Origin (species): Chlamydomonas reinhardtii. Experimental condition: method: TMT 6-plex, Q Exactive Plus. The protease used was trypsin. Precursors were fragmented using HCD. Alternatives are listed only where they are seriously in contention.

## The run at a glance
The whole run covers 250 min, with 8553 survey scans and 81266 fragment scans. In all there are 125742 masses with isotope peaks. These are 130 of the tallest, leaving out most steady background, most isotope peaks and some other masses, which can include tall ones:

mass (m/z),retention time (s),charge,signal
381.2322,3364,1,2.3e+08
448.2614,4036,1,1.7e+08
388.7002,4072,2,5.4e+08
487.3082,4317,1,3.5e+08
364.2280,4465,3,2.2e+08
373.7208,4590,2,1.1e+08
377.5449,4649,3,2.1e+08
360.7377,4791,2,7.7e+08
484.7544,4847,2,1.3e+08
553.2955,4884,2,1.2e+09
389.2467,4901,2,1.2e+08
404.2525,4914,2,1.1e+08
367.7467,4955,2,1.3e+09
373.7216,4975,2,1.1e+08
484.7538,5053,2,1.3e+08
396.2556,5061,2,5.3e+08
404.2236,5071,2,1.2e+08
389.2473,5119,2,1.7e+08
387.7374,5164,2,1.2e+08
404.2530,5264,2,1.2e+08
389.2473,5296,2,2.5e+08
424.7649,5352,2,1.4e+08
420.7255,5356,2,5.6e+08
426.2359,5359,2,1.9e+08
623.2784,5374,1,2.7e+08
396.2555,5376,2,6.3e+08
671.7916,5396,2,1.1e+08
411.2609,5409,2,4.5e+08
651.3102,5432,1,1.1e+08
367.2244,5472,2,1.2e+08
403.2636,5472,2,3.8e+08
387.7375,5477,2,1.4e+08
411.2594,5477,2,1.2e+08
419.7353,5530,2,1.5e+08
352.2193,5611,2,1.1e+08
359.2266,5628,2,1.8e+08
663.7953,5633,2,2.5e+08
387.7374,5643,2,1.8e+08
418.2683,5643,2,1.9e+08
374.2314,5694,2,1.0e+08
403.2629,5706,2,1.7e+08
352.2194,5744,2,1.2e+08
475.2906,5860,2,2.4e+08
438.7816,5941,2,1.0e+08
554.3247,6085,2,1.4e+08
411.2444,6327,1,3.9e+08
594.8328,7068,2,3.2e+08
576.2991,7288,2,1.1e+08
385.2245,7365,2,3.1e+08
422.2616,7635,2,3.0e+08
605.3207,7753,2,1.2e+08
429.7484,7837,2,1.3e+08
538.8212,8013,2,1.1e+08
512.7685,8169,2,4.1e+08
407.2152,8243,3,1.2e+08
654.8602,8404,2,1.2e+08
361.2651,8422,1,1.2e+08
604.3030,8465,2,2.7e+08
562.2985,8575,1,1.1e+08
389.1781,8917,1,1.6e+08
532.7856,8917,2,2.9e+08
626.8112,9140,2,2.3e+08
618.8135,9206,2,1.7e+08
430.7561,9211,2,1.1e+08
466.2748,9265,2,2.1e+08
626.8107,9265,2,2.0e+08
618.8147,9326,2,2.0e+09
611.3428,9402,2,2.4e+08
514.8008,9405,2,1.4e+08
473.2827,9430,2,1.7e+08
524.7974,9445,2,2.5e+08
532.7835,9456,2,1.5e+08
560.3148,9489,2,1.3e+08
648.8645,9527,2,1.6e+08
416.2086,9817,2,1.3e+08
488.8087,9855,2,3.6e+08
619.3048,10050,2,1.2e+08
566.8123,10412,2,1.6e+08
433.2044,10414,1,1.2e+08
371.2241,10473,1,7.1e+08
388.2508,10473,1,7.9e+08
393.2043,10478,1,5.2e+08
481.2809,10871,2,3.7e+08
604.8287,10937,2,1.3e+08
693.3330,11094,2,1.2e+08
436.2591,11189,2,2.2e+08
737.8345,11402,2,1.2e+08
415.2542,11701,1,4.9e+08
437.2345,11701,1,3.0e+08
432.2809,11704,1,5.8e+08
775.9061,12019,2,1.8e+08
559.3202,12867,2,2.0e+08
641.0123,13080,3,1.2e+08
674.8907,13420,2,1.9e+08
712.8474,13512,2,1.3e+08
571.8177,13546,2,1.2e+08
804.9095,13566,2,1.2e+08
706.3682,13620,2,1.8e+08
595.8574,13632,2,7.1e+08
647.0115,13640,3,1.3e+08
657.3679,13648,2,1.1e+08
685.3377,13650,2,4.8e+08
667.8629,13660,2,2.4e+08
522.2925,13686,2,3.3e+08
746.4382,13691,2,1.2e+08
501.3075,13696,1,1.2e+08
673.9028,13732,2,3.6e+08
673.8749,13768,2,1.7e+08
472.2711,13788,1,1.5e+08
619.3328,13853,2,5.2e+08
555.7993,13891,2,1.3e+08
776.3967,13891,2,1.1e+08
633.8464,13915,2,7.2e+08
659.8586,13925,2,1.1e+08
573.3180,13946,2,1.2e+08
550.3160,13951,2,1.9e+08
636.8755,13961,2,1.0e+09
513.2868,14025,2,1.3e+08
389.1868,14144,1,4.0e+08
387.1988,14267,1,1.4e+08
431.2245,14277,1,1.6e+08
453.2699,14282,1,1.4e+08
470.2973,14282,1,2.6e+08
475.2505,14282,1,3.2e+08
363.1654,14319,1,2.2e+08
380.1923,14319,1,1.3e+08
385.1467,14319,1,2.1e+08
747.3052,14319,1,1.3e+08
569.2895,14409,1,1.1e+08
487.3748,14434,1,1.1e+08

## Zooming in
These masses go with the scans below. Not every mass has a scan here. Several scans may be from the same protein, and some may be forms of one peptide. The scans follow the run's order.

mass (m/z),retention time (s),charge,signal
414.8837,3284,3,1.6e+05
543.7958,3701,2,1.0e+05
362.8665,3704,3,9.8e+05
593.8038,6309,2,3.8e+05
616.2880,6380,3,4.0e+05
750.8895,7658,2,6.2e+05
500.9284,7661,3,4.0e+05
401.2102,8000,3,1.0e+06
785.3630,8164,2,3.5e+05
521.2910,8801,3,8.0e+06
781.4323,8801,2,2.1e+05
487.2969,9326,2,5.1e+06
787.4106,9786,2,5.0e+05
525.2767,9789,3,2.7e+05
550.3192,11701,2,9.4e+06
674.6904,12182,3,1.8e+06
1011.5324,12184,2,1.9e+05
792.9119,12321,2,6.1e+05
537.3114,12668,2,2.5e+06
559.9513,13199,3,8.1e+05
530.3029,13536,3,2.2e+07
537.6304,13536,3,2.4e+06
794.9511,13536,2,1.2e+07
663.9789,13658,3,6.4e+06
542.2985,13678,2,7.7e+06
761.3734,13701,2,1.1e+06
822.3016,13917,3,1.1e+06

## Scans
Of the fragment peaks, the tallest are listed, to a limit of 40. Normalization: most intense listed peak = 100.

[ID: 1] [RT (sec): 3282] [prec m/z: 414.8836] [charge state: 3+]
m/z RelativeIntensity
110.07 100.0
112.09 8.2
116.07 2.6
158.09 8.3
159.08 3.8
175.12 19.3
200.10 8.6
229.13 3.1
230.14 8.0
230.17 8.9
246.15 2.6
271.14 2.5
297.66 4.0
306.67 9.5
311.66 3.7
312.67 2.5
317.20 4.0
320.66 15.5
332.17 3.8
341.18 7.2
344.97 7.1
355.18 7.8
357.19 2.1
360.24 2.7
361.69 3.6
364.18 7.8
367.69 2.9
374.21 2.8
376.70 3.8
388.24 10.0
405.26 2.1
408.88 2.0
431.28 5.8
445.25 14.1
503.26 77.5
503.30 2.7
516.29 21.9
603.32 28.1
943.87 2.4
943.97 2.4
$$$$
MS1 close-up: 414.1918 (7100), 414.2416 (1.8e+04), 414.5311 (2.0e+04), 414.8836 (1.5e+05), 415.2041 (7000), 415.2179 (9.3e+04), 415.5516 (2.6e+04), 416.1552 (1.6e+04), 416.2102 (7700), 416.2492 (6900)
Peptide call: [TMT6plex]-SADHSAAQAR
Chance of being right: 99%
Matched peaks:
m/z 110.07: imm(H)
m/z 112.09: imm(R-NH3)
m/z 158.09: y1-NH3
m/z 159.08: internal-SA
m/z 175.12: y1
m/z 200.10: internal-AQ
m/z 229.13: y2-NH3
m/z 230.17: whole tag
m/z 246.15: y2
m/z 271.14: internal-AAQ
m/z 311.66: b4-H2O++
m/z 317.20: b1
m/z 320.66: b4++
m/z 355.18: b5-H2O++
m/z 357.19: y3-NH3
m/z 360.24: a2
m/z 361.69: y7-H2O++
m/z 364.18: b5++
m/z 374.21: y3
m/z 388.24: b2
m/z 408.88: p-H2O+++
m/z 445.25: y4
m/z 503.26: b3
m/z 516.29: y5
m/z 603.32: y6

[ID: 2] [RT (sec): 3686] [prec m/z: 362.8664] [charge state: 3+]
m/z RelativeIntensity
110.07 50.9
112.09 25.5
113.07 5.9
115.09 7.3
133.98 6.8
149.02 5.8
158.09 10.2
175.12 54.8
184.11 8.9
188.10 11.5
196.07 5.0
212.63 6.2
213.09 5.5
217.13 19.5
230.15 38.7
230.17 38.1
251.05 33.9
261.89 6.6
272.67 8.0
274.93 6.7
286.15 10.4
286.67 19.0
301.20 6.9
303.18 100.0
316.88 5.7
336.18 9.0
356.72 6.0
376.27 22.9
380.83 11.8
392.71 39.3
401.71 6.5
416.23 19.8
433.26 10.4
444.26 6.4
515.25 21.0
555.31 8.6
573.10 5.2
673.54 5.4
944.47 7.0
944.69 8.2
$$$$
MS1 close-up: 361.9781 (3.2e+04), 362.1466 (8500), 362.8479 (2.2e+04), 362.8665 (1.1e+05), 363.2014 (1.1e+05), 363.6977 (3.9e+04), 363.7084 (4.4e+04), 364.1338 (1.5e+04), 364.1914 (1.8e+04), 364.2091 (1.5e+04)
Peptide call: [TMT6plex]-ADRPDQR
Chance of being right: 95%
Matched peaks:
m/z 112.09: imm(R-NH3)
m/z 158.09: y1-NH3
m/z 175.12: y1
m/z 213.09: internal-PD
m/z 230.17: whole tag
m/z 286.15: y2-NH3
m/z 286.67: b3++
m/z 301.20: b1
m/z 303.18: y2
m/z 336.18: y5++
m/z 392.71: b5++
m/z 416.23: b2
m/z 515.25: y4
m/z 555.31: b3-NH3

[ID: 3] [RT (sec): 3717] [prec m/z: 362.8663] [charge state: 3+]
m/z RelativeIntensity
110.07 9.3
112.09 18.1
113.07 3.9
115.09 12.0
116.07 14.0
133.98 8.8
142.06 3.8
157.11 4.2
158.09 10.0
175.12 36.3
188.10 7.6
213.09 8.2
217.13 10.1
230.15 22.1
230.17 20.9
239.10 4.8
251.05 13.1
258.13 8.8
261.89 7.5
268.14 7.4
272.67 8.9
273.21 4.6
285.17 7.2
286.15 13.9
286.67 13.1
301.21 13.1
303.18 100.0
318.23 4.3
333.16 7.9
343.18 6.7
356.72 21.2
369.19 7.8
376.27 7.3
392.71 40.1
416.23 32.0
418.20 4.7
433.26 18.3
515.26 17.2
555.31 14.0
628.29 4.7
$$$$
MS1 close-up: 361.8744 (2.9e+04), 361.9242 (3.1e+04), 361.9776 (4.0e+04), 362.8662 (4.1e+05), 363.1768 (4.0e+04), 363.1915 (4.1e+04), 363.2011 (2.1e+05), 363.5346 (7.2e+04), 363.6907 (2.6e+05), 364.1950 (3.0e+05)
The same precursor as scan 2. The peaks in common include that scan's b1, b2, b3++, b5++, y1, y2 and y4.
Peptide call: [TMT6plex]-ADRPDQR
Chance of being right: 99%
Matched peaks:
m/z 112.09: imm(R-NH3)
m/z 157.11: y1-H2O
m/z 158.09: y1-NH3
m/z 175.12: y1
m/z 213.09: internal-PD
m/z 230.17: whole tag
m/z 258.13: y4++
m/z 273.21: a1
m/z 285.17: y2-H2O
m/z 286.15: y2-NH3
m/z 286.67: b3++
m/z 301.21: b1
m/z 303.18: y2
m/z 369.19: internal-DRP
m/z 392.71: b5++
m/z 416.23: b2
m/z 418.20: y3
m/z 515.26: y4
m/z 555.31: b3-NH3

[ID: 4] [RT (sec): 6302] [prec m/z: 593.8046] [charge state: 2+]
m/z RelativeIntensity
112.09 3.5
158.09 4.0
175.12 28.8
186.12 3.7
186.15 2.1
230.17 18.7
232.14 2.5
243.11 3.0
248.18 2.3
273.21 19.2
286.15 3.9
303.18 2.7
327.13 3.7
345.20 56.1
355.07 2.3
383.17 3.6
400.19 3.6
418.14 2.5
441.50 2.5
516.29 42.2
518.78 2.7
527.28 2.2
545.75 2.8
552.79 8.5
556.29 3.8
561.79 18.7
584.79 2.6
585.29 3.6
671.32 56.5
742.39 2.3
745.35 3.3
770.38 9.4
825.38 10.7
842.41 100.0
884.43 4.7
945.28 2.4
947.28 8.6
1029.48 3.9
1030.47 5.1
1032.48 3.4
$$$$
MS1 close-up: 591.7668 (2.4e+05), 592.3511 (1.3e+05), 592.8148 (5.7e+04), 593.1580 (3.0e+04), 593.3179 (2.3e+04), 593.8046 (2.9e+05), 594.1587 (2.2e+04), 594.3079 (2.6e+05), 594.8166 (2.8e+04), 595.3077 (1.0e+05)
Peptide call: [TMT6plex]-DPNDVNQR
Chance of being right: 99%
Matched peaks:
m/z 112.09: imm(R-NH3)
m/z 158.09: y1-NH3
m/z 175.12: y1
m/z 230.17: whole tag
m/z 243.11: internal-NQ
m/z 286.15: y2-NH3
m/z 303.18: y2
m/z 327.13: internal-PND
m/z 345.20: b1
m/z 400.19: y3-NH3
m/z 516.29: y4
m/z 556.29: b3
m/z 584.79: p-H2O++
m/z 585.29: p-NH3++
m/z 671.32: b4
m/z 742.39: a5
m/z 745.35: y6
m/z 770.38: b5
m/z 825.38: y7-NH3
m/z 842.41: y7
m/z 884.43: b6

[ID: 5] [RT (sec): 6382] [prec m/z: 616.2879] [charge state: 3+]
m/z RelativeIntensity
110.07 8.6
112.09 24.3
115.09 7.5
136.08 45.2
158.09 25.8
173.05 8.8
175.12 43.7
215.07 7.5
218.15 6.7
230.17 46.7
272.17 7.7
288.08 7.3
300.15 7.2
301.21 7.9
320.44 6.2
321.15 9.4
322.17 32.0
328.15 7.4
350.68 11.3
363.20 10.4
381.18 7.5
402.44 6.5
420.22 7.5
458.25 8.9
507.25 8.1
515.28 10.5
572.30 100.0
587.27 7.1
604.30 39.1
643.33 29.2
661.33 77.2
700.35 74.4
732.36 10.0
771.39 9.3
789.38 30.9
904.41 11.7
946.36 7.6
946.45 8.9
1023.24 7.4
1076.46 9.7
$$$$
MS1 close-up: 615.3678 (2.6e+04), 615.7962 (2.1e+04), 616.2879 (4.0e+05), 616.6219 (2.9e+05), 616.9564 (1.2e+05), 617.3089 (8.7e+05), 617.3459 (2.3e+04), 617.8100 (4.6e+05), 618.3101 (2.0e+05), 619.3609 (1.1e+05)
Peptide call: [TMT6plex]-GGGGGGAGAGDDGAGPSTSGR
Chance of being right: 99%
Matched peaks:
m/z 112.09: imm(R-NH3)
m/z 158.09: y1-NH3
m/z 173.05: internal-GD
m/z 175.12: y1
m/z 230.17: whole tag
m/z 288.08: internal-GDD
m/z 420.22: y4
m/z 458.25: b4
m/z 507.25: y5
m/z 515.28: b5
m/z 572.30: b6
m/z 587.27: y6-NH3
m/z 604.30: y6
m/z 643.33: b7
m/z 661.33: y7
m/z 700.35: b8
m/z 732.36: y8
m/z 771.39: b9
m/z 789.38: y9
m/z 904.41: y10
m/z 1076.46: y12

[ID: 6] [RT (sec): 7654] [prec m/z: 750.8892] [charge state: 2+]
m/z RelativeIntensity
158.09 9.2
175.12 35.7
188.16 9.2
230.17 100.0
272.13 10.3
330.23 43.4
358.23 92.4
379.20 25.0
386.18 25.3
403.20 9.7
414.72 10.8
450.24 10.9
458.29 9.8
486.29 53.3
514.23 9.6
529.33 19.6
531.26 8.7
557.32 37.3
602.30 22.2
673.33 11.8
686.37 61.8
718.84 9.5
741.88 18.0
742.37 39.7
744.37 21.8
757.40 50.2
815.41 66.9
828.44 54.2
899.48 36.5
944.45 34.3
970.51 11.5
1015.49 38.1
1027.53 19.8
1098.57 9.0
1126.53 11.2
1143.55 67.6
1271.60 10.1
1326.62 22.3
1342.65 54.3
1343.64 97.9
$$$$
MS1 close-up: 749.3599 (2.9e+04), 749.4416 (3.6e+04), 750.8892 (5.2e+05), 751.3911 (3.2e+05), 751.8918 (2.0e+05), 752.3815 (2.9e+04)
Peptide call: [TMT6plex]-QQAEAAAAGAGGGGR
Chance of being right: 99%
Matched peaks:
m/z 158.09: y1-NH3
m/z 175.12: y1
m/z 230.17: whole tag
m/z 272.13: y3-NH3
m/z 330.23: a1
m/z 358.23: b1
m/z 386.18: y5-NH3
m/z 403.20: y5
m/z 458.29: a2
m/z 486.29: b2
m/z 514.23: y7-NH3
m/z 529.33: a3
m/z 531.26: y7
m/z 557.32: b3
m/z 602.30: y8
m/z 673.33: y9
m/z 686.37: b4
m/z 741.88: p-H2O++
m/z 742.37: p-NH3++
m/z 744.37: y10
m/z 757.40: b5
m/z 815.41: y11
m/z 828.44: b6
m/z 899.48: b7
m/z 944.45: y12
m/z 970.51: b8
m/z 1015.49: y13
m/z 1027.53: b9
m/z 1098.57: b10
m/z 1126.53: y14-NH3
m/z 1143.55: y14

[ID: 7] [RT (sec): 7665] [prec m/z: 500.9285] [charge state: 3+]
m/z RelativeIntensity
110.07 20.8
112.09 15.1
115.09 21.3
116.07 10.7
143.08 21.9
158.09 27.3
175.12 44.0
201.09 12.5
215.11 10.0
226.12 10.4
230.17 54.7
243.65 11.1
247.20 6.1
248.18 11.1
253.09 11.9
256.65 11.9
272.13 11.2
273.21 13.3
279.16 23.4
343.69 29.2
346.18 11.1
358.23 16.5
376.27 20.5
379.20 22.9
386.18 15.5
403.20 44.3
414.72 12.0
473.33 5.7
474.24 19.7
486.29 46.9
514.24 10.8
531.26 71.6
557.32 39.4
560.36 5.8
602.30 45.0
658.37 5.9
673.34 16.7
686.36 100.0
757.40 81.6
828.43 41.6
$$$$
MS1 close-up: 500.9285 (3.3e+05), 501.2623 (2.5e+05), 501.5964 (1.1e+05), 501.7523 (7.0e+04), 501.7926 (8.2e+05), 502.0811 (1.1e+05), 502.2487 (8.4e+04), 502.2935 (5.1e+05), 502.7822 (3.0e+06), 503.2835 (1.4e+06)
The same neutral mass as scan 6, at another charge and at about the same time. Shared peaks include scan 6's b4, b5, b6, y1, y5, y7, y8 and y9.
Peptide call: [TMT6plex]-QQAEAAAAGAGGGGR
Chance of being right: 99%
Matched peaks:
m/z 112.09: imm(R-NH3)
m/z 115.09: internal-AA-CO
m/z 143.08: internal-AA
m/z 158.09: y1-NH3
m/z 175.12: y1
m/z 201.09: internal-AE
m/z 215.11: y2-NH3
m/z 230.17: whole tag
m/z 272.13: y3-NH3
m/z 346.18: y4
m/z 358.23: b1
m/z 386.18: y5-NH3
m/z 403.20: y5
m/z 474.24: y6
m/z 486.29: b2
m/z 514.24: y7-NH3
m/z 531.26: y7
m/z 557.32: b3
m/z 602.30: y8
m/z 658.37: a4
m/z 673.34: y9
m/z 686.36: b4
m/z 757.40: b5
m/z 828.43: b6

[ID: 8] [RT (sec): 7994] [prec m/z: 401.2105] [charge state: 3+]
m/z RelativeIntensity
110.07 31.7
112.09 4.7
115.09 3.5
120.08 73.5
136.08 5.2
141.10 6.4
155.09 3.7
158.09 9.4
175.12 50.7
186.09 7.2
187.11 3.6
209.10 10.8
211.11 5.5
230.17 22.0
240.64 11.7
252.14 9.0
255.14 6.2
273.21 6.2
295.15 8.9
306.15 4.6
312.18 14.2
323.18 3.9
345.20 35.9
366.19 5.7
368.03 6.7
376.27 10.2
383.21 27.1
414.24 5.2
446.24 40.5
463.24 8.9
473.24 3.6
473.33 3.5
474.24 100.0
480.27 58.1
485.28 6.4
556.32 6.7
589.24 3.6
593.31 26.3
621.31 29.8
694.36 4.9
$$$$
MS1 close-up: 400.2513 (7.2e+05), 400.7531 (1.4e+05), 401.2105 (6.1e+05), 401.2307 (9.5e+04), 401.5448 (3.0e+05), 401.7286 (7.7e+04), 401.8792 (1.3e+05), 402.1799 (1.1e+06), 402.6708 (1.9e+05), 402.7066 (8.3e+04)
Peptide call: [TMT6plex]-DEFTPAHR
Chance of being right: 99%
Matched peaks:
m/z 110.07: imm(H)
m/z 112.09: imm(R-NH3)
m/z 120.08: imm(F)
m/z 158.09: y1-NH3
m/z 175.12: y1
m/z 209.10: internal-AH
m/z 230.17: whole tag
m/z 240.64: y4++
m/z 295.15: y2-NH3
m/z 306.15: internal-PAH
m/z 312.18: y2
m/z 345.20: b1
m/z 366.19: y3-NH3
m/z 383.21: y3
m/z 446.24: a2
m/z 463.24: y4-NH3
m/z 474.24: b2
m/z 480.27: y4
m/z 593.31: a3
m/z 621.31: b3

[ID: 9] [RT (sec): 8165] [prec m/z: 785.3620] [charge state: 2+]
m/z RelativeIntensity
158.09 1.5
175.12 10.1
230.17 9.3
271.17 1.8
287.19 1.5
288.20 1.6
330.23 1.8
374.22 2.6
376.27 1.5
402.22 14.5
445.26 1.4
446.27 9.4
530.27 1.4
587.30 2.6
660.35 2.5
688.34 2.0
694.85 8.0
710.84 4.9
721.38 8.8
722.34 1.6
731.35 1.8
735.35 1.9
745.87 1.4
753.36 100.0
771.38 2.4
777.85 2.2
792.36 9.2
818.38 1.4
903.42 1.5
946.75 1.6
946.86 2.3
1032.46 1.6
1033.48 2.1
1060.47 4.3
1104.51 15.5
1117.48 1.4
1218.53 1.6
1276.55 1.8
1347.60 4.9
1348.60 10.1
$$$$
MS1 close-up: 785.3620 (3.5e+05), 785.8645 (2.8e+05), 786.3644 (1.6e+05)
Peptide call: [TMT6plex]-GDAGGTM[Oxidation]C[Carbamidomethyl]EGTLR
Chance of being right: 95%
Matched peaks:
m/z 158.09: y1-NH3
m/z 175.12: y1
m/z 230.17: whole tag
m/z 271.17: y2-NH3
m/z 287.19: b1
m/z 288.20: y2
m/z 374.22: a2
m/z 402.22: b2
m/z 445.26: a3
m/z 446.27: y4
m/z 530.27: b4
m/z 587.30: b5
m/z 660.35: a6
m/z 688.34: b6
m/z 735.35: y6
m/z 753.36: p-CH4SO++
m/z 771.38: b7-CH4SO
m/z 818.38: y7-CH4SO
m/z 1033.48: y10-CH4SO
m/z 1104.51: y11-CH4SO
m/z 1117.48: b10-CH4SO

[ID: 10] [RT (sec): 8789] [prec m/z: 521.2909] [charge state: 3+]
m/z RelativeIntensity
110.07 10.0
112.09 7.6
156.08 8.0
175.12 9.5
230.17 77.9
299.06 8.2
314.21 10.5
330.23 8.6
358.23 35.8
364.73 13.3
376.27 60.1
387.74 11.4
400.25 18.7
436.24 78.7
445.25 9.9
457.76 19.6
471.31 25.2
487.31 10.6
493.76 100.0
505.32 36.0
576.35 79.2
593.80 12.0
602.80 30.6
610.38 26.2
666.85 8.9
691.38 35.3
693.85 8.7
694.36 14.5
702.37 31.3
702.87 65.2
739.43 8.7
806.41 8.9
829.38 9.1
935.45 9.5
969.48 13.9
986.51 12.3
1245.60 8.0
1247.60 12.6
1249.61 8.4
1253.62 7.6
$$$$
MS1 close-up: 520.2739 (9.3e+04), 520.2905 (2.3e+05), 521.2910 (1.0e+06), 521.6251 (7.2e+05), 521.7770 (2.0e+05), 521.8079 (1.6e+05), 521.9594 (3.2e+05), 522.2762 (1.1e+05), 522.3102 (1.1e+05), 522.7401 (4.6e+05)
Peptide call: [TMT6plex]-QLREDDAEK[TMT6plex]
Chance of being right: 99%
Matched peaks:
m/z 112.09: imm(R-NH3)
m/z 230.17: whole tag
m/z 314.21: b3++
m/z 330.23: a1
m/z 358.23: b1
m/z 376.27: y1
m/z 436.24: b5++
m/z 471.31: b2
m/z 487.31: y2-H2O
m/z 493.76: b6++
m/z 505.32: y2
m/z 576.35: y3
m/z 593.80: b8++
m/z 610.38: b3-NH3
m/z 691.38: y4
m/z 739.43: b4-NH3
m/z 806.41: y5
m/z 935.45: y6
m/z 969.48: b6-NH3
m/z 986.51: b6

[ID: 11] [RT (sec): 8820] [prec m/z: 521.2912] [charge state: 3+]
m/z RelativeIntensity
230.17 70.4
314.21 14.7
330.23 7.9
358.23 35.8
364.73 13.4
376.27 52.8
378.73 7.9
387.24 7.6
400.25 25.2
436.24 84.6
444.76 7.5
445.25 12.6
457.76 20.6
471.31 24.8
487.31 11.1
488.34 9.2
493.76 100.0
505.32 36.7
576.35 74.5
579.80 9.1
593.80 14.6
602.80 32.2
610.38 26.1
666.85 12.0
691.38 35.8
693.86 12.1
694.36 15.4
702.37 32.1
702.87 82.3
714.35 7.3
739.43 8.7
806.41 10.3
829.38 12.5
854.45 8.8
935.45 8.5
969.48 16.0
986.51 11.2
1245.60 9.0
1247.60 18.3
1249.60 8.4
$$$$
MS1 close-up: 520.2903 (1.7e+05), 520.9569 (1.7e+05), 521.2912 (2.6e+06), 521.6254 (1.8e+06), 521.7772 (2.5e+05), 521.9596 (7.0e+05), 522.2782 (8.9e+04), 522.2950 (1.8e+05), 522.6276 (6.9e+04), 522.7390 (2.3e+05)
The same precursor as scan 10. The peaks in common include scan 10's b6++, b8++, y1, y2, y3, y4, y5 and y6.
Peptide call: [TMT6plex]-QLREDDAEK[TMT6plex]
Chance of being right: 99%
Matched peaks:
m/z 230.17: whole tag
m/z 314.21: b3++
m/z 330.23: a1
m/z 358.23: b1
m/z 376.27: y1
m/z 378.73: b4++
m/z 436.24: b5++
m/z 471.31: b2
m/z 487.31: y2-H2O
m/z 493.76: b6++
m/z 505.32: y2
m/z 576.35: y3
m/z 593.80: b8++
m/z 610.38: b3-NH3
m/z 691.38: y4
m/z 739.43: b4-NH3
m/z 806.41: y5
m/z 854.45: b5-NH3
m/z 935.45: y6
m/z 969.48: b6-NH3
m/z 986.51: b6

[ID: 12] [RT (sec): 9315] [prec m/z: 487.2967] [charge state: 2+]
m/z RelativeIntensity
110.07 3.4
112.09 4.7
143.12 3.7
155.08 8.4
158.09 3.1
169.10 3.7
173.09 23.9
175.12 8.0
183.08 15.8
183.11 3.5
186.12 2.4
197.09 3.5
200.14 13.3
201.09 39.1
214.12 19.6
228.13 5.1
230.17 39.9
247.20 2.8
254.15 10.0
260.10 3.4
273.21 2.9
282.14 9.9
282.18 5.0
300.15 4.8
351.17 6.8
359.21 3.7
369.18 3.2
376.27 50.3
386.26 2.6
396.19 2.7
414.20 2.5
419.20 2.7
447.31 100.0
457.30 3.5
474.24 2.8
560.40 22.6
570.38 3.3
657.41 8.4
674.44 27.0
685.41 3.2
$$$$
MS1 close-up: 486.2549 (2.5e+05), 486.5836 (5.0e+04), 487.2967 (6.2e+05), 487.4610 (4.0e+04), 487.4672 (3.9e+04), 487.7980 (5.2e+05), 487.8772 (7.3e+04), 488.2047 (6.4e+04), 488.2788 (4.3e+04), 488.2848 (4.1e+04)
Peptide call: EAVNIAK[TMT6plex]
Chance of being right: 99%
Matched peaks:
m/z 173.09: a2
m/z 183.08: b2-H2O
m/z 186.12: internal-VN-CO
m/z 200.14: internal-NI-CO
m/z 201.09: b2
m/z 214.12: internal-VN
m/z 228.13: internal-NI
m/z 230.17: whole tag
m/z 282.14: b3-H2O
m/z 300.15: b3
m/z 376.27: y1
m/z 396.19: b4-H2O
m/z 414.20: b4
m/z 447.31: y2
m/z 560.40: y3
m/z 657.41: y4-NH3
m/z 674.44: y4

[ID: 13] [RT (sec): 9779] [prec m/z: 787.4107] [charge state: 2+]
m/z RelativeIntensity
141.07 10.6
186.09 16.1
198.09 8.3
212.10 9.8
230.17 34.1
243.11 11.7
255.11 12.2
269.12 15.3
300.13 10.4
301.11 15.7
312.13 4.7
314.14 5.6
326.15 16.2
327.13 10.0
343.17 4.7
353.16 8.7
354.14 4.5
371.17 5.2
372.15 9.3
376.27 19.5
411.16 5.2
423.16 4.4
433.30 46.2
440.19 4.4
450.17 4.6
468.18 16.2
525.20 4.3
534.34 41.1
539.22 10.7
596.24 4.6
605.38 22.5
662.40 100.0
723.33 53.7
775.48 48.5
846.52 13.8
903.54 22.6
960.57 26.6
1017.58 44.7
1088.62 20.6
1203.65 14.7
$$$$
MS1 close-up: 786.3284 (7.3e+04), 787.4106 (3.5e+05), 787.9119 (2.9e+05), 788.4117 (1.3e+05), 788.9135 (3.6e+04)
Peptide call: GGAGGADAGGGALGATGK[TMT6plex]
Chance of being right: 99%
Matched peaks:
m/z 186.09: b3
m/z 230.17: whole tag
m/z 243.11: b4
m/z 300.13: b5
m/z 301.11: internal-GGAD
m/z 343.17: a6
m/z 353.16: b6-H2O
m/z 371.17: b6
m/z 376.27: y1
m/z 433.30: y2
m/z 468.18: b7-H2O
m/z 534.34: y3
m/z 539.22: b8-H2O
m/z 596.24: b9-H2O
m/z 605.38: y4
m/z 662.40: y5
m/z 775.48: y6
m/z 846.52: y7
m/z 903.54: y8
m/z 960.57: y9
m/z 1017.58: y10
m/z 1088.62: y11
m/z 1203.65: y12

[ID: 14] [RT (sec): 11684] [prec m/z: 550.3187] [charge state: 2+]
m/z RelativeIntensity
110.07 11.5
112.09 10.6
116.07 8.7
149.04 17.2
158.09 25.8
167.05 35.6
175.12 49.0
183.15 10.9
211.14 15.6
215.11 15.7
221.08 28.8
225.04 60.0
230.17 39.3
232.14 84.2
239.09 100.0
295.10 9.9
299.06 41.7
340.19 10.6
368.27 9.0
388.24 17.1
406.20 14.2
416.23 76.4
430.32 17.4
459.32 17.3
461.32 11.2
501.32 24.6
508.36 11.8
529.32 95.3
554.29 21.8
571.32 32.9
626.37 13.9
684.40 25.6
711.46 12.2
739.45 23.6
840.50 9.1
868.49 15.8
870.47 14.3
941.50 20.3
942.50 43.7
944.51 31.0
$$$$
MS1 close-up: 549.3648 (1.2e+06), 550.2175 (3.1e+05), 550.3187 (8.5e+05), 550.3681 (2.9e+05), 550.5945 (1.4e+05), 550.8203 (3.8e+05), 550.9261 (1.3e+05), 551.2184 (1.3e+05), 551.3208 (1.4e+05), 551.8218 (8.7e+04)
Peptide call: [TMT6plex]-GEIPLEGR
Chance of being right: 99%
Matched peaks:
m/z 112.09: imm(R-NH3)
m/z 158.09: y1-NH3
m/z 175.12: y1
m/z 183.15: internal-IP-CO
m/z 211.14: internal-IP
m/z 215.11: y2-NH3
m/z 230.17: whole tag
m/z 232.14: y2
m/z 340.19: internal-EIP
m/z 388.24: a2
m/z 416.23: b2
m/z 501.32: a3
m/z 529.32: b3
m/z 554.29: y5-NH3
m/z 571.32: y5
m/z 626.37: b4
m/z 684.40: y6
m/z 711.46: a5
m/z 739.45: b5
m/z 840.50: a6
m/z 868.49: b6

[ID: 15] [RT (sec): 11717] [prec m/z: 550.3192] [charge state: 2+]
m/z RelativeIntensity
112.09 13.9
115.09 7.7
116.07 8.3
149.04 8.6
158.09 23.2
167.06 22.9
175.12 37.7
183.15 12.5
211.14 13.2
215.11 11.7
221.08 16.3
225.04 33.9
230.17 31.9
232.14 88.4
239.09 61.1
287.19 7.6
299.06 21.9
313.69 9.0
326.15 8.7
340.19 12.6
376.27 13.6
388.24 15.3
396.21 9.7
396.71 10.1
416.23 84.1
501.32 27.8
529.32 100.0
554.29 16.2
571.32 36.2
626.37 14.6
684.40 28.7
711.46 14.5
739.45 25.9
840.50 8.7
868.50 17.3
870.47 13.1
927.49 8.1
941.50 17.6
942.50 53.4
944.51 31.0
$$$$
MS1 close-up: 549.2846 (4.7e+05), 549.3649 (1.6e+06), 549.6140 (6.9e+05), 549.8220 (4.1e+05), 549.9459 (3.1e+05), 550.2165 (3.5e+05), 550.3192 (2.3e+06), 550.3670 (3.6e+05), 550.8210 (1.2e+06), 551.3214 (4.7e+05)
The same precursor as scan 14. Recurring here: that scan's b3, b4, b5, b6, y1, y2, y5 and y6.
Peptide call: [TMT6plex]-GEIPLEGR
Chance of being right: 99%
Matched peaks:
m/z 112.09: imm(R-NH3)
m/z 158.09: y1-NH3
m/z 175.12: y1
m/z 183.15: internal-IP-CO
m/z 211.14: internal-IP
m/z 215.11: y2-NH3
m/z 230.17: whole tag
m/z 232.14: y2
m/z 287.19: b1
m/z 340.19: internal-EIP
m/z 388.24: a2
m/z 416.23: b2
m/z 501.32: a3
m/z 529.32: b3
m/z 554.29: y5-NH3
m/z 571.32: y5
m/z 626.37: b4
m/z 684.40: y6
m/z 711.46: a5
m/z 739.45: b5
m/z 840.50: a6
m/z 868.50: b6

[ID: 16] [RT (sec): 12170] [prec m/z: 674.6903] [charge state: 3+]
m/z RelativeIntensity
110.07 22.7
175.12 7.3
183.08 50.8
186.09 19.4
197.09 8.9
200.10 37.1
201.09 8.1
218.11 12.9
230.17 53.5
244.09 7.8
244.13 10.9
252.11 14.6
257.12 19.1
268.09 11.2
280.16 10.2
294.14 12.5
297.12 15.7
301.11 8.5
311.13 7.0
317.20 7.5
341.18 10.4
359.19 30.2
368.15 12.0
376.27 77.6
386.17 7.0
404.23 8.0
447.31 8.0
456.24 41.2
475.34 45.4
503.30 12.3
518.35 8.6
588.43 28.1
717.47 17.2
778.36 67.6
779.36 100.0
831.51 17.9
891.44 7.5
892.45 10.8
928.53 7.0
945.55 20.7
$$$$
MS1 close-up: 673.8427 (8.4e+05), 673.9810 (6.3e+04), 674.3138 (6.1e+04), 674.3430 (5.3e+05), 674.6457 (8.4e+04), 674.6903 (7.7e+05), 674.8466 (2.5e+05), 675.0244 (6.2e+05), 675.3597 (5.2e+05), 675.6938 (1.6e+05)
Peptide call: [Acetyl]-SAQGQALQNHNNELVK[TMT6plex]
Chance of being right: 99%
Matched peaks:
m/z 110.07: imm(H)
m/z 183.08: b2-H2O
m/z 201.09: b2
m/z 230.17: whole tag
m/z 257.12: internal-AQG
m/z 311.13: b3-H2O
m/z 368.15: b4-H2O
m/z 376.27: y1
m/z 386.17: b4
m/z 456.24: internal-NELV
m/z 475.34: y2
m/z 588.43: y3
m/z 717.47: y4
m/z 831.51: y5
m/z 928.53: y6-NH3
m/z 945.55: y6

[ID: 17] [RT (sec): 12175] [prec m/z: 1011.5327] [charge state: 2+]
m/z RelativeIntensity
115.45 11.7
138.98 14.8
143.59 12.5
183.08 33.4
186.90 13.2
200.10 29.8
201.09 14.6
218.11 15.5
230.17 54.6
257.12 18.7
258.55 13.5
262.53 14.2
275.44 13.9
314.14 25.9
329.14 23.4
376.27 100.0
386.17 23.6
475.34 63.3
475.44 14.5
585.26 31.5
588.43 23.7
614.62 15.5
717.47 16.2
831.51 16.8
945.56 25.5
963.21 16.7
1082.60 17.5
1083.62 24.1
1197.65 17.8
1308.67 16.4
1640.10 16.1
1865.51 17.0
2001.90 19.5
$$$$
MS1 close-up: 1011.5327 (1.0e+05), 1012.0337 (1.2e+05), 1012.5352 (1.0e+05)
Same neutral mass as scan 16, at another charge and at about the same time. The peaks in common include scan 16's b2, b4, y1, y2, y3, y4, y5 and y6.
Peptide call: [Acetyl]-SAQGQALQNHNNELVK[TMT6plex]
Chance of being right: 99%
Matched peaks:
m/z 183.08: b2-H2O
m/z 200.10: internal-AQ
m/z 201.09: b2
m/z 230.17: whole tag
m/z 257.12: internal-AQG
m/z 314.14: internal-QGQ
m/z 329.14: b3
m/z 376.27: y1
m/z 386.17: b4
m/z 475.34: y2
m/z 585.26: b6
m/z 588.43: y3
m/z 717.47: y4
m/z 831.51: y5
m/z 945.56: y6

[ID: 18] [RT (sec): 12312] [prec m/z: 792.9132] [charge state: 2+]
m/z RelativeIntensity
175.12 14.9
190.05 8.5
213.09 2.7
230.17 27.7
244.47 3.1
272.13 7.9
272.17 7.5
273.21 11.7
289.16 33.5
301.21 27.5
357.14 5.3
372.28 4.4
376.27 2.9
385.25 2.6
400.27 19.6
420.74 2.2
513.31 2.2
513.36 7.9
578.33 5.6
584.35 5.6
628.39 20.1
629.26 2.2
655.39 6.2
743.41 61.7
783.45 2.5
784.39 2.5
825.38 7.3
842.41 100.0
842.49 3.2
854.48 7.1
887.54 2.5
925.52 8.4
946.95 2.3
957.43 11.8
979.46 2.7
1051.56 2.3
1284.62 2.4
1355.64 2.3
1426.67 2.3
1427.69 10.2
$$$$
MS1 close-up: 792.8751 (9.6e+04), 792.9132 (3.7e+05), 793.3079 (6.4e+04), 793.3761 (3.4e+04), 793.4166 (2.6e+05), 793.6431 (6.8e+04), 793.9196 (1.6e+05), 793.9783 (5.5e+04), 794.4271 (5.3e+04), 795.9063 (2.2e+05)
Peptide call: [TMT6plex]-AVLDDPVNQDNR
Chance of being right: 99%
Matched peaks:
m/z 175.12: y1
m/z 213.09: internal-DP
m/z 230.17: whole tag
m/z 272.13: y2-NH3
m/z 273.21: a1
m/z 289.16: y2
m/z 301.21: b1
m/z 372.28: a2
m/z 400.27: b2
m/z 513.36: b3
m/z 628.39: b4
m/z 629.26: y5-NH3
m/z 743.41: b5
m/z 784.39: p-NH3++
m/z 825.38: y7-NH3
m/z 842.41: y7
m/z 957.43: y8
m/z 1284.62: y11

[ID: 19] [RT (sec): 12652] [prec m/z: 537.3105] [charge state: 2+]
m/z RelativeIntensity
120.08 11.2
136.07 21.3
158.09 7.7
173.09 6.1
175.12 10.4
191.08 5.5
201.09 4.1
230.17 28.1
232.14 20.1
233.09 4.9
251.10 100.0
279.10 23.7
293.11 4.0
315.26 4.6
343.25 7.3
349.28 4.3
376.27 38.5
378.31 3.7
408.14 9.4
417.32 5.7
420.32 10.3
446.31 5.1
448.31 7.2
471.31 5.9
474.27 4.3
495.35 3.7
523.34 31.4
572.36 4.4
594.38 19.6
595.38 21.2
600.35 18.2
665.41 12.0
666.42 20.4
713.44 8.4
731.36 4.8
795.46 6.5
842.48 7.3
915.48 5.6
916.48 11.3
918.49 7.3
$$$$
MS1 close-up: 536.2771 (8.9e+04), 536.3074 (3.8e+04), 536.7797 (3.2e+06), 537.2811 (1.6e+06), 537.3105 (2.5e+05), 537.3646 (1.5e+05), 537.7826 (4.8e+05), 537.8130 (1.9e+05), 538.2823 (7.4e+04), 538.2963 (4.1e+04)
Peptide call: [TMT6plex]-LQELEGR
Chance of being right: 99%
Matched peaks:
m/z 158.09: y1-NH3
m/z 175.12: y1
m/z 230.17: whole tag
m/z 232.14: y2
m/z 315.26: a1
m/z 343.25: b1
m/z 471.31: b2
m/z 474.27: y4
m/z 572.36: a3
m/z 600.35: b3
m/z 713.44: b4
m/z 731.36: y6
m/z 842.48: b5

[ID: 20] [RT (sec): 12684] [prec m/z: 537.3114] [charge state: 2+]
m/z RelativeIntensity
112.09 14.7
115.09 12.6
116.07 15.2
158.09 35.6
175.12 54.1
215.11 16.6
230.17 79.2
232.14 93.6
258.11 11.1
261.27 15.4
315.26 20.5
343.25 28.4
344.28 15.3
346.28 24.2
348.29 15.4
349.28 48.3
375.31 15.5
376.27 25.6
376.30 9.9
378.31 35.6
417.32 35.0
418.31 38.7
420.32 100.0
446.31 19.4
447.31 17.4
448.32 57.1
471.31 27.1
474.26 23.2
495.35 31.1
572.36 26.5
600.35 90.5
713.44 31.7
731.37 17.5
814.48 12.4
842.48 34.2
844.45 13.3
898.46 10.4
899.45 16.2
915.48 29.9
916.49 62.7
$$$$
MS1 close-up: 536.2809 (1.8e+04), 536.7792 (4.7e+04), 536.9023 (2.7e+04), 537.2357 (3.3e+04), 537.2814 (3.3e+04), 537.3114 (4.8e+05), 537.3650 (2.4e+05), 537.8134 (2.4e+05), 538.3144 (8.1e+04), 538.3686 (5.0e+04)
Same precursor as scan 19. Shared peaks include that scan's b2, b3, b4, b5, y1, y2, y4 and y6.
Peptide call: [TMT6plex]-LQELEGR
Chance of being right: 99%
Matched peaks:
m/z 112.09: imm(R-NH3)
m/z 158.09: y1-NH3
m/z 175.12: y1
m/z 215.11: y2-NH3
m/z 230.17: whole tag
m/z 232.14: y2
m/z 315.26: a1
m/z 343.25: b1
m/z 471.31: b2
m/z 474.26: y4
m/z 572.36: a3
m/z 600.35: b3
m/z 713.44: b4
m/z 731.37: y6
m/z 814.48: a5
m/z 842.48: b5

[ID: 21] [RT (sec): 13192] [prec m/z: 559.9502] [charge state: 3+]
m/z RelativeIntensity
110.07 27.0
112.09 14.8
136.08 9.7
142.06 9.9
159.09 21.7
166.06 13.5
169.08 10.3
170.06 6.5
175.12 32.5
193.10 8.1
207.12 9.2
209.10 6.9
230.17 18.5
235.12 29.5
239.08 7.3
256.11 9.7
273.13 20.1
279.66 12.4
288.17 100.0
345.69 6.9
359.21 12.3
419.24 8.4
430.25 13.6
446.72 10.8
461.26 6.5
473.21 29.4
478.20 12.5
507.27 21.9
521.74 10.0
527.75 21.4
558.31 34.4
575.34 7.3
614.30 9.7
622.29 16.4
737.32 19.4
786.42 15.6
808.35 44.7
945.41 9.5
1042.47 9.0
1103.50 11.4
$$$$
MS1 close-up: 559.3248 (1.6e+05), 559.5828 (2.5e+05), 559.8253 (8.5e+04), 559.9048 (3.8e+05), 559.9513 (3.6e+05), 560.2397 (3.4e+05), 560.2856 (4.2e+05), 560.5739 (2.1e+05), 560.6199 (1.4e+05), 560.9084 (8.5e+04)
Peptide call: [TMT6plex]-EAQLDSDDPFRR
Chance of being right: 99%
Matched peaks:
m/z 112.09: imm(R-NH3)
m/z 175.12: y1
m/z 230.17: whole tag
m/z 279.66: y4-NH3++
m/z 288.17: y4++
m/z 345.69: y5++
m/z 359.21: b1
m/z 430.25: b2
m/z 446.72: y7++
m/z 461.26: y3-NH3
m/z 558.31: b3
m/z 575.34: y4
m/z 786.42: b5
m/z 1103.50: b8

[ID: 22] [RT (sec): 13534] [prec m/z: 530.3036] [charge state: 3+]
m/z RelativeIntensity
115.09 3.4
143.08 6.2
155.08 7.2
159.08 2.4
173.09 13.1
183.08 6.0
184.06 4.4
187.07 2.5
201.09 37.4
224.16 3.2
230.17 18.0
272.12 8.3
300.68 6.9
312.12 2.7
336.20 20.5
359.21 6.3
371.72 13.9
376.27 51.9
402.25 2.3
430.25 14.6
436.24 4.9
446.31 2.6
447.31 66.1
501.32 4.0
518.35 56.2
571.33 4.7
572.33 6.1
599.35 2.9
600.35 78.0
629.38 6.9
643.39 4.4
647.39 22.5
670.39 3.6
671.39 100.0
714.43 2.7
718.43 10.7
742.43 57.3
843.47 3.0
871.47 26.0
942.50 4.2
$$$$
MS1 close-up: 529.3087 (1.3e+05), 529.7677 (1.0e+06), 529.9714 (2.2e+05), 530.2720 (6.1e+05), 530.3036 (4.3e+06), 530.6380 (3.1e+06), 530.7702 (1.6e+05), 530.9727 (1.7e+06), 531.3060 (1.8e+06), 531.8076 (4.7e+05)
Peptide call: [TMT6plex]-EAVAAAEAEAAK[TMT6plex]
Chance of being right: 99%
Matched peaks:
m/z 115.09: internal-AA-CO
m/z 143.08: internal-AA
m/z 173.09: internal-AE-CO
m/z 183.08: internal-AE-H2O
m/z 201.09: internal-AE
m/z 224.16: y2++
m/z 230.17: whole tag
m/z 272.12: internal-AAE
m/z 359.21: b1
m/z 376.27: y1
m/z 402.25: a2
m/z 430.25: b2
m/z 447.31: y2
m/z 501.32: a3
m/z 518.35: y3
m/z 600.35: b4
m/z 629.38: y4-H2O
m/z 643.39: a5
m/z 647.39: y4
m/z 671.39: b5
m/z 714.43: a6
m/z 718.43: y5
m/z 742.43: b6
m/z 843.47: a7
m/z 871.47: b7
m/z 942.50: b8

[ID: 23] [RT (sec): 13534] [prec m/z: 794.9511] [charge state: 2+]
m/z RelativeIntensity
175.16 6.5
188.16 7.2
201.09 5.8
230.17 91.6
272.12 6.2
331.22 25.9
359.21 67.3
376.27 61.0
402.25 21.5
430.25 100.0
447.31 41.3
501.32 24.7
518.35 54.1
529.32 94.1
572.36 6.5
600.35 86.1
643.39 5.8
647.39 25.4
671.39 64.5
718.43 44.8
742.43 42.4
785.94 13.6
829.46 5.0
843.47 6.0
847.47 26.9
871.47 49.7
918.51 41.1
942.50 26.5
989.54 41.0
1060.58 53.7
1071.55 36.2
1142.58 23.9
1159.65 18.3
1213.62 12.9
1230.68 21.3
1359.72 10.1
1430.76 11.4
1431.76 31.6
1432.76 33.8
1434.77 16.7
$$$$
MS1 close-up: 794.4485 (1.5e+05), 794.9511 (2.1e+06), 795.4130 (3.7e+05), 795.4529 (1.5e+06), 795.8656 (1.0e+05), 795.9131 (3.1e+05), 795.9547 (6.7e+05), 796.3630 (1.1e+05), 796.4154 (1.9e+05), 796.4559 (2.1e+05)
Same neutral mass as scan 22, in a different charge state and at about the same time. Shared peaks include scan 22's b6, b7, b8, y1, y2, y3, y4 and y5.
Peptide call: [TMT6plex]-EAVAAAEAEAAK[TMT6plex]
Chance of being right: 99%
Matched peaks:
m/z 201.09: internal-AE
m/z 230.17: whole tag
m/z 272.12: internal-AAE
m/z 331.22: a1
m/z 359.21: b1
m/z 376.27: y1
m/z 402.25: a2
m/z 430.25: b2
m/z 447.31: y2
m/z 501.32: a3
m/z 518.35: y3
m/z 529.32: b3
m/z 572.36: a4
m/z 600.35: b4
m/z 643.39: a5
m/z 647.39: y4
m/z 671.39: b5
m/z 718.43: y5
m/z 742.43: b6
m/z 785.94: p-H2O++
m/z 829.46: y6-H2O
m/z 843.47: a7
m/z 847.47: y6
m/z 871.47: b7
m/z 918.51: y7
m/z 942.50: b8
m/z 989.54: y8
m/z 1060.58: y9
m/z 1071.55: b9
m/z 1142.58: b10
m/z 1159.65: y10
m/z 1213.62: b11
m/z 1230.68: y11

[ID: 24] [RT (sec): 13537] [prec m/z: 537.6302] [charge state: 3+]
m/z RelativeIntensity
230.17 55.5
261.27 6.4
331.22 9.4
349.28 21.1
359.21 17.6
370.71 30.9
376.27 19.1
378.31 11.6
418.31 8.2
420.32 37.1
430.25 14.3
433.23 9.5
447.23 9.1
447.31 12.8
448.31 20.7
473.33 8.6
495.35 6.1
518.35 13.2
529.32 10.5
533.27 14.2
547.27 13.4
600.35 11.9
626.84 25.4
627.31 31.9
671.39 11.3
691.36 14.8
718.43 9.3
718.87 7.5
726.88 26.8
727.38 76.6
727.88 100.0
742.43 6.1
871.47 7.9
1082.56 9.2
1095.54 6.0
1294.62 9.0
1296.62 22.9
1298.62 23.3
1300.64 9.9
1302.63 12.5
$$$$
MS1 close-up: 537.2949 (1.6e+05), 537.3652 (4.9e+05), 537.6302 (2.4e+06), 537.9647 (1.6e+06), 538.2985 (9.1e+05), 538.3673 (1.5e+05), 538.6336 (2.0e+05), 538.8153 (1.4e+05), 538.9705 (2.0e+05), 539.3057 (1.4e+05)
Against scan 22, this peptide measures about 21.98 Da heavier. Recurring here: scan 22's b2, b4, b5, b6, y1, y2, y3 and y5.
Peptide call: [TMT6plex]-EAVAAAEAEAAK[TMT6plex] plus a sodium ion in place of a proton (+21.982 Da), site not determined
Chance of being right: 90%
Matched peaks:
m/z 230.17: whole tag
m/z 331.22: a1
m/z 359.21: b1
m/z 376.27: y1
m/z 430.25: b2
m/z 447.31: y2
m/z 518.35: y3
m/z 529.32: b3
m/z 533.27: y9-NH3++
m/z 600.35: b4
m/z 626.84: y11++
m/z 671.39: b5
m/z 718.43: y5
m/z 742.43: b6
m/z 1082.56: y9

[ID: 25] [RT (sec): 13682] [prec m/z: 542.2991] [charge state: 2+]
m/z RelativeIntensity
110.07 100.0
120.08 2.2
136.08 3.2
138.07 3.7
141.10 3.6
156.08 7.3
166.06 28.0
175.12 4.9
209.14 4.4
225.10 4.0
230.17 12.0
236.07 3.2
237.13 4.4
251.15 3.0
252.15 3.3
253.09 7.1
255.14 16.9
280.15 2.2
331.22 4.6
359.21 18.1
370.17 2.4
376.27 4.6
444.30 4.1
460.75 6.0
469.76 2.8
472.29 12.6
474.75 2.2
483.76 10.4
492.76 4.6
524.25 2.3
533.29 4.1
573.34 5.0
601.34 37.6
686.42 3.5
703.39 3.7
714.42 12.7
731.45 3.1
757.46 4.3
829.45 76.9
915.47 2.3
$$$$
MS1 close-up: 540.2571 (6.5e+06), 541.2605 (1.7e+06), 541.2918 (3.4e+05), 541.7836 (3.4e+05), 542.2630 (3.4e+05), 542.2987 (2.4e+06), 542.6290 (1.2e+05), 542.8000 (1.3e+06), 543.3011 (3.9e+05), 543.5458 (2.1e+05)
Peptide call: [TMT6plex]-EIELDHV
Chance of being right: 99%
Matched peaks:
m/z 110.07: imm(H)
m/z 225.10: internal-DH-CO
m/z 230.17: whole tag
m/z 237.13: y2-H2O
m/z 253.09: internal-DH
m/z 255.14: y2
m/z 331.22: a1
m/z 359.21: b1
m/z 370.17: y3
m/z 444.30: a2
m/z 472.29: b2
m/z 474.75: b6-H2O++
m/z 483.76: b6++
m/z 533.29: p-H2O++
m/z 573.34: a3
m/z 601.34: b3
m/z 686.42: a4
m/z 714.42: b4
m/z 829.45: b5

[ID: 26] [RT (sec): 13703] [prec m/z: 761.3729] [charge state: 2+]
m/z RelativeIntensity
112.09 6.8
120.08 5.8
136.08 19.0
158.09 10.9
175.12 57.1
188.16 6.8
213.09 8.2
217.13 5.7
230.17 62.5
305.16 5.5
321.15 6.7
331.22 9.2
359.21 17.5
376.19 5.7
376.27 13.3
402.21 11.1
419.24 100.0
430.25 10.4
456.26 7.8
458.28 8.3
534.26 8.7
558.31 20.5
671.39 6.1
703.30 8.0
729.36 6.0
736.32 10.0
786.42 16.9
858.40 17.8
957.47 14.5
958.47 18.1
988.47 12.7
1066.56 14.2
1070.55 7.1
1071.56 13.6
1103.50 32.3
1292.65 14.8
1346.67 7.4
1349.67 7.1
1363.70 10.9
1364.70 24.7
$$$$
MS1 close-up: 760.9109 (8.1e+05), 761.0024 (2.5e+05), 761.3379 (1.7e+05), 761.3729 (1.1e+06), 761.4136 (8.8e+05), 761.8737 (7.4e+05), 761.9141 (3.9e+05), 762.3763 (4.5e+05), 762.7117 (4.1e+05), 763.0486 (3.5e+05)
Compared with scan 21, the neutral mass is about 156.10 Da lighter. Recurring here: scan 21's b1, b2, b3, b5, b8 and y1. Moved by the same mass: scan 21's y4 to 419.24 (y3 here).
Peptide call: [TMT6plex]-EAQLDSDDPFR
Chance of being right: 99%
Matched peaks:
m/z 112.09: imm(R-NH3)
m/z 120.08: imm(F)
m/z 158.09: y1-NH3
m/z 175.12: y1
m/z 213.09: internal-DP
m/z 230.17: whole tag
m/z 305.16: y2-NH3
m/z 331.22: a1
m/z 359.21: b1
m/z 402.21: y3-NH3
m/z 419.24: y3
m/z 430.25: b2
m/z 534.26: y4
m/z 558.31: b3
m/z 671.39: b4
m/z 736.32: y6
m/z 786.42: b5
m/z 988.47: b7
m/z 1103.50: b8

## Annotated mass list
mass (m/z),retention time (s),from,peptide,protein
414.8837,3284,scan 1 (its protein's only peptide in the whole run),[TMT6plex]-SADHSAAQAR,Uncharacterized protein (A8IS98) (rests on one peptide)
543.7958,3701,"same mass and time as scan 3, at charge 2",[TMT6plex]-ADRPDQR,RING-type E3 ubiquitin transferase (A0A2K3D8C4)
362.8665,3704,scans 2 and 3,[TMT6plex]-ADRPDQR,RING-type E3 ubiquitin transferase (A0A2K3D8C4)
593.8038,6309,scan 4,[TMT6plex]-DPNDVNQR,Kinesin motor domain-containing protein (A0A2K3D0S0)
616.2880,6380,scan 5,[TMT6plex]-GGGGGGAGAGDDGAGPSTSGR,Uncharacterized protein (A0A2K3D867)
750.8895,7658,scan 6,[TMT6plex]-QQAEAAAAGAGGGGR,Kinesin motor domain-containing protein (A0A2K3D0S0)
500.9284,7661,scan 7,[TMT6plex]-QQAEAAAAGAGGGGR,Kinesin motor domain-containing protein (A0A2K3D0S0)
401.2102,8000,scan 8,[TMT6plex]-DEFTPAHR,Protein SYS1 homolog (A8JER1)
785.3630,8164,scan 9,[TMT6plex]-GDAGGTM[Oxidation]C[Carbamidomethyl]EGTLR,RING-type E3 ubiquitin transferase (A0A2K3D8C4)
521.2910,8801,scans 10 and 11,[TMT6plex]-QLREDDAEK[TMT6plex],SSNA1
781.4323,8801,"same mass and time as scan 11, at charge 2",[TMT6plex]-QLREDDAEK[TMT6plex],SSNA1
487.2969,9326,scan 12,EAVNIAK[TMT6plex],SSNA1
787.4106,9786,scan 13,GGAGGADAGGGALGATGK[TMT6plex],Uncharacterized protein (A0A2K3D452)
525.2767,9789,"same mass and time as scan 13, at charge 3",GGAGGADAGGGALGATGK[TMT6plex],Uncharacterized protein (A0A2K3D452)
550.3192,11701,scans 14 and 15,[TMT6plex]-GEIPLEGR,Uncharacterized protein (A0A2K3D867)
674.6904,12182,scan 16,[Acetyl]-SAQGQALQNHNNELVK[TMT6plex],SSNA1
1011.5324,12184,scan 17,[Acetyl]-SAQGQALQNHNNELVK[TMT6plex],SSNA1
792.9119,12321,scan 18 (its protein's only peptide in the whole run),[TMT6plex]-AVLDDPVNQDNR,RRM domain-containing protein (A0A2K3DWJ2) (rests on one peptide)
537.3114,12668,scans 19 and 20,[TMT6plex]-LQELEGR,Uncharacterized protein (A0A2K3D452)
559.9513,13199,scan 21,[TMT6plex]-EAQLDSDDPFRR,RING-type E3 ubiquitin transferase (A0A2K3D8C4)
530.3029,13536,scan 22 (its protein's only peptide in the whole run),[TMT6plex]-EAVAAAEAEAAK[TMT6plex],GH16 domain-containing protein (A0A2K3D2P5) (rests on one peptide)
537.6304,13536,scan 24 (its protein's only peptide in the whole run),"[TMT6plex]-EAVAAAEAEAAK[TMT6plex] and a sodium ion in place of a proton (+21.982 Da), position not fixed by the fragments",GH16 domain-containing protein (A0A2K3D2P5) (rests on one peptide)
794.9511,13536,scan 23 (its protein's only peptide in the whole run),[TMT6plex]-EAVAAAEAEAAK[TMT6plex],GH16 domain-containing protein (A0A2K3D2P5) (rests on one peptide)
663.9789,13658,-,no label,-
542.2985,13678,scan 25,[TMT6plex]-EIELDHV,Protein SYS1 homolog (A8JER1)
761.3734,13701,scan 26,[TMT6plex]-EAQLDSDDPFR,RING-type E3 ubiquitin transferase (A0A2K3D8C4)
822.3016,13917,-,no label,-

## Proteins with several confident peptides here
- Scans 2, 3, 9, 21 and 26: 4 peptides of RING-type E3 ubiquitin transferase (CHLRE_11g476250v5, A0A2K3D8C4). These scans cover residues 102-108, 484-496 and 567-578 of its 1153 residues.
- Scans 4, 6 and 7: 2 peptides of Kinesin motor domain-containing protein (CHLRE_13g586500v5, A0A2K3D0S0). These scans cover residues 192-199 and 933-947 of its 1201 residues.
- Scans 5, 14 and 15: 2 peptides of Uncharacterized protein (CHLRE_11g468900v5, A0A2K3D867). These scans cover residues 241-261 and 372-379 of its 654 residues.
- Scans 8 and 25: 2 peptides of Protein SYS1 homolog (CHLRE_04g217906v5, A8JER1). These scans cover residues 55-62 and 148-154 of its 154 residues.
- Scans 10, 11, 12, 16 and 17: 3 peptides of Microtubule nucleation factor SSNA1 (SSNA1, Q9XF62). These scans cover residues 2-17, 32-40 and 99-105 of its 111 residues.
- Scans 13, 19 and 20: 2 peptides of Uncharacterized protein (CHLRE_12g522150v5, A0A2K3D452). These scans cover residues 374-391 and 535-541 of its 571 residues.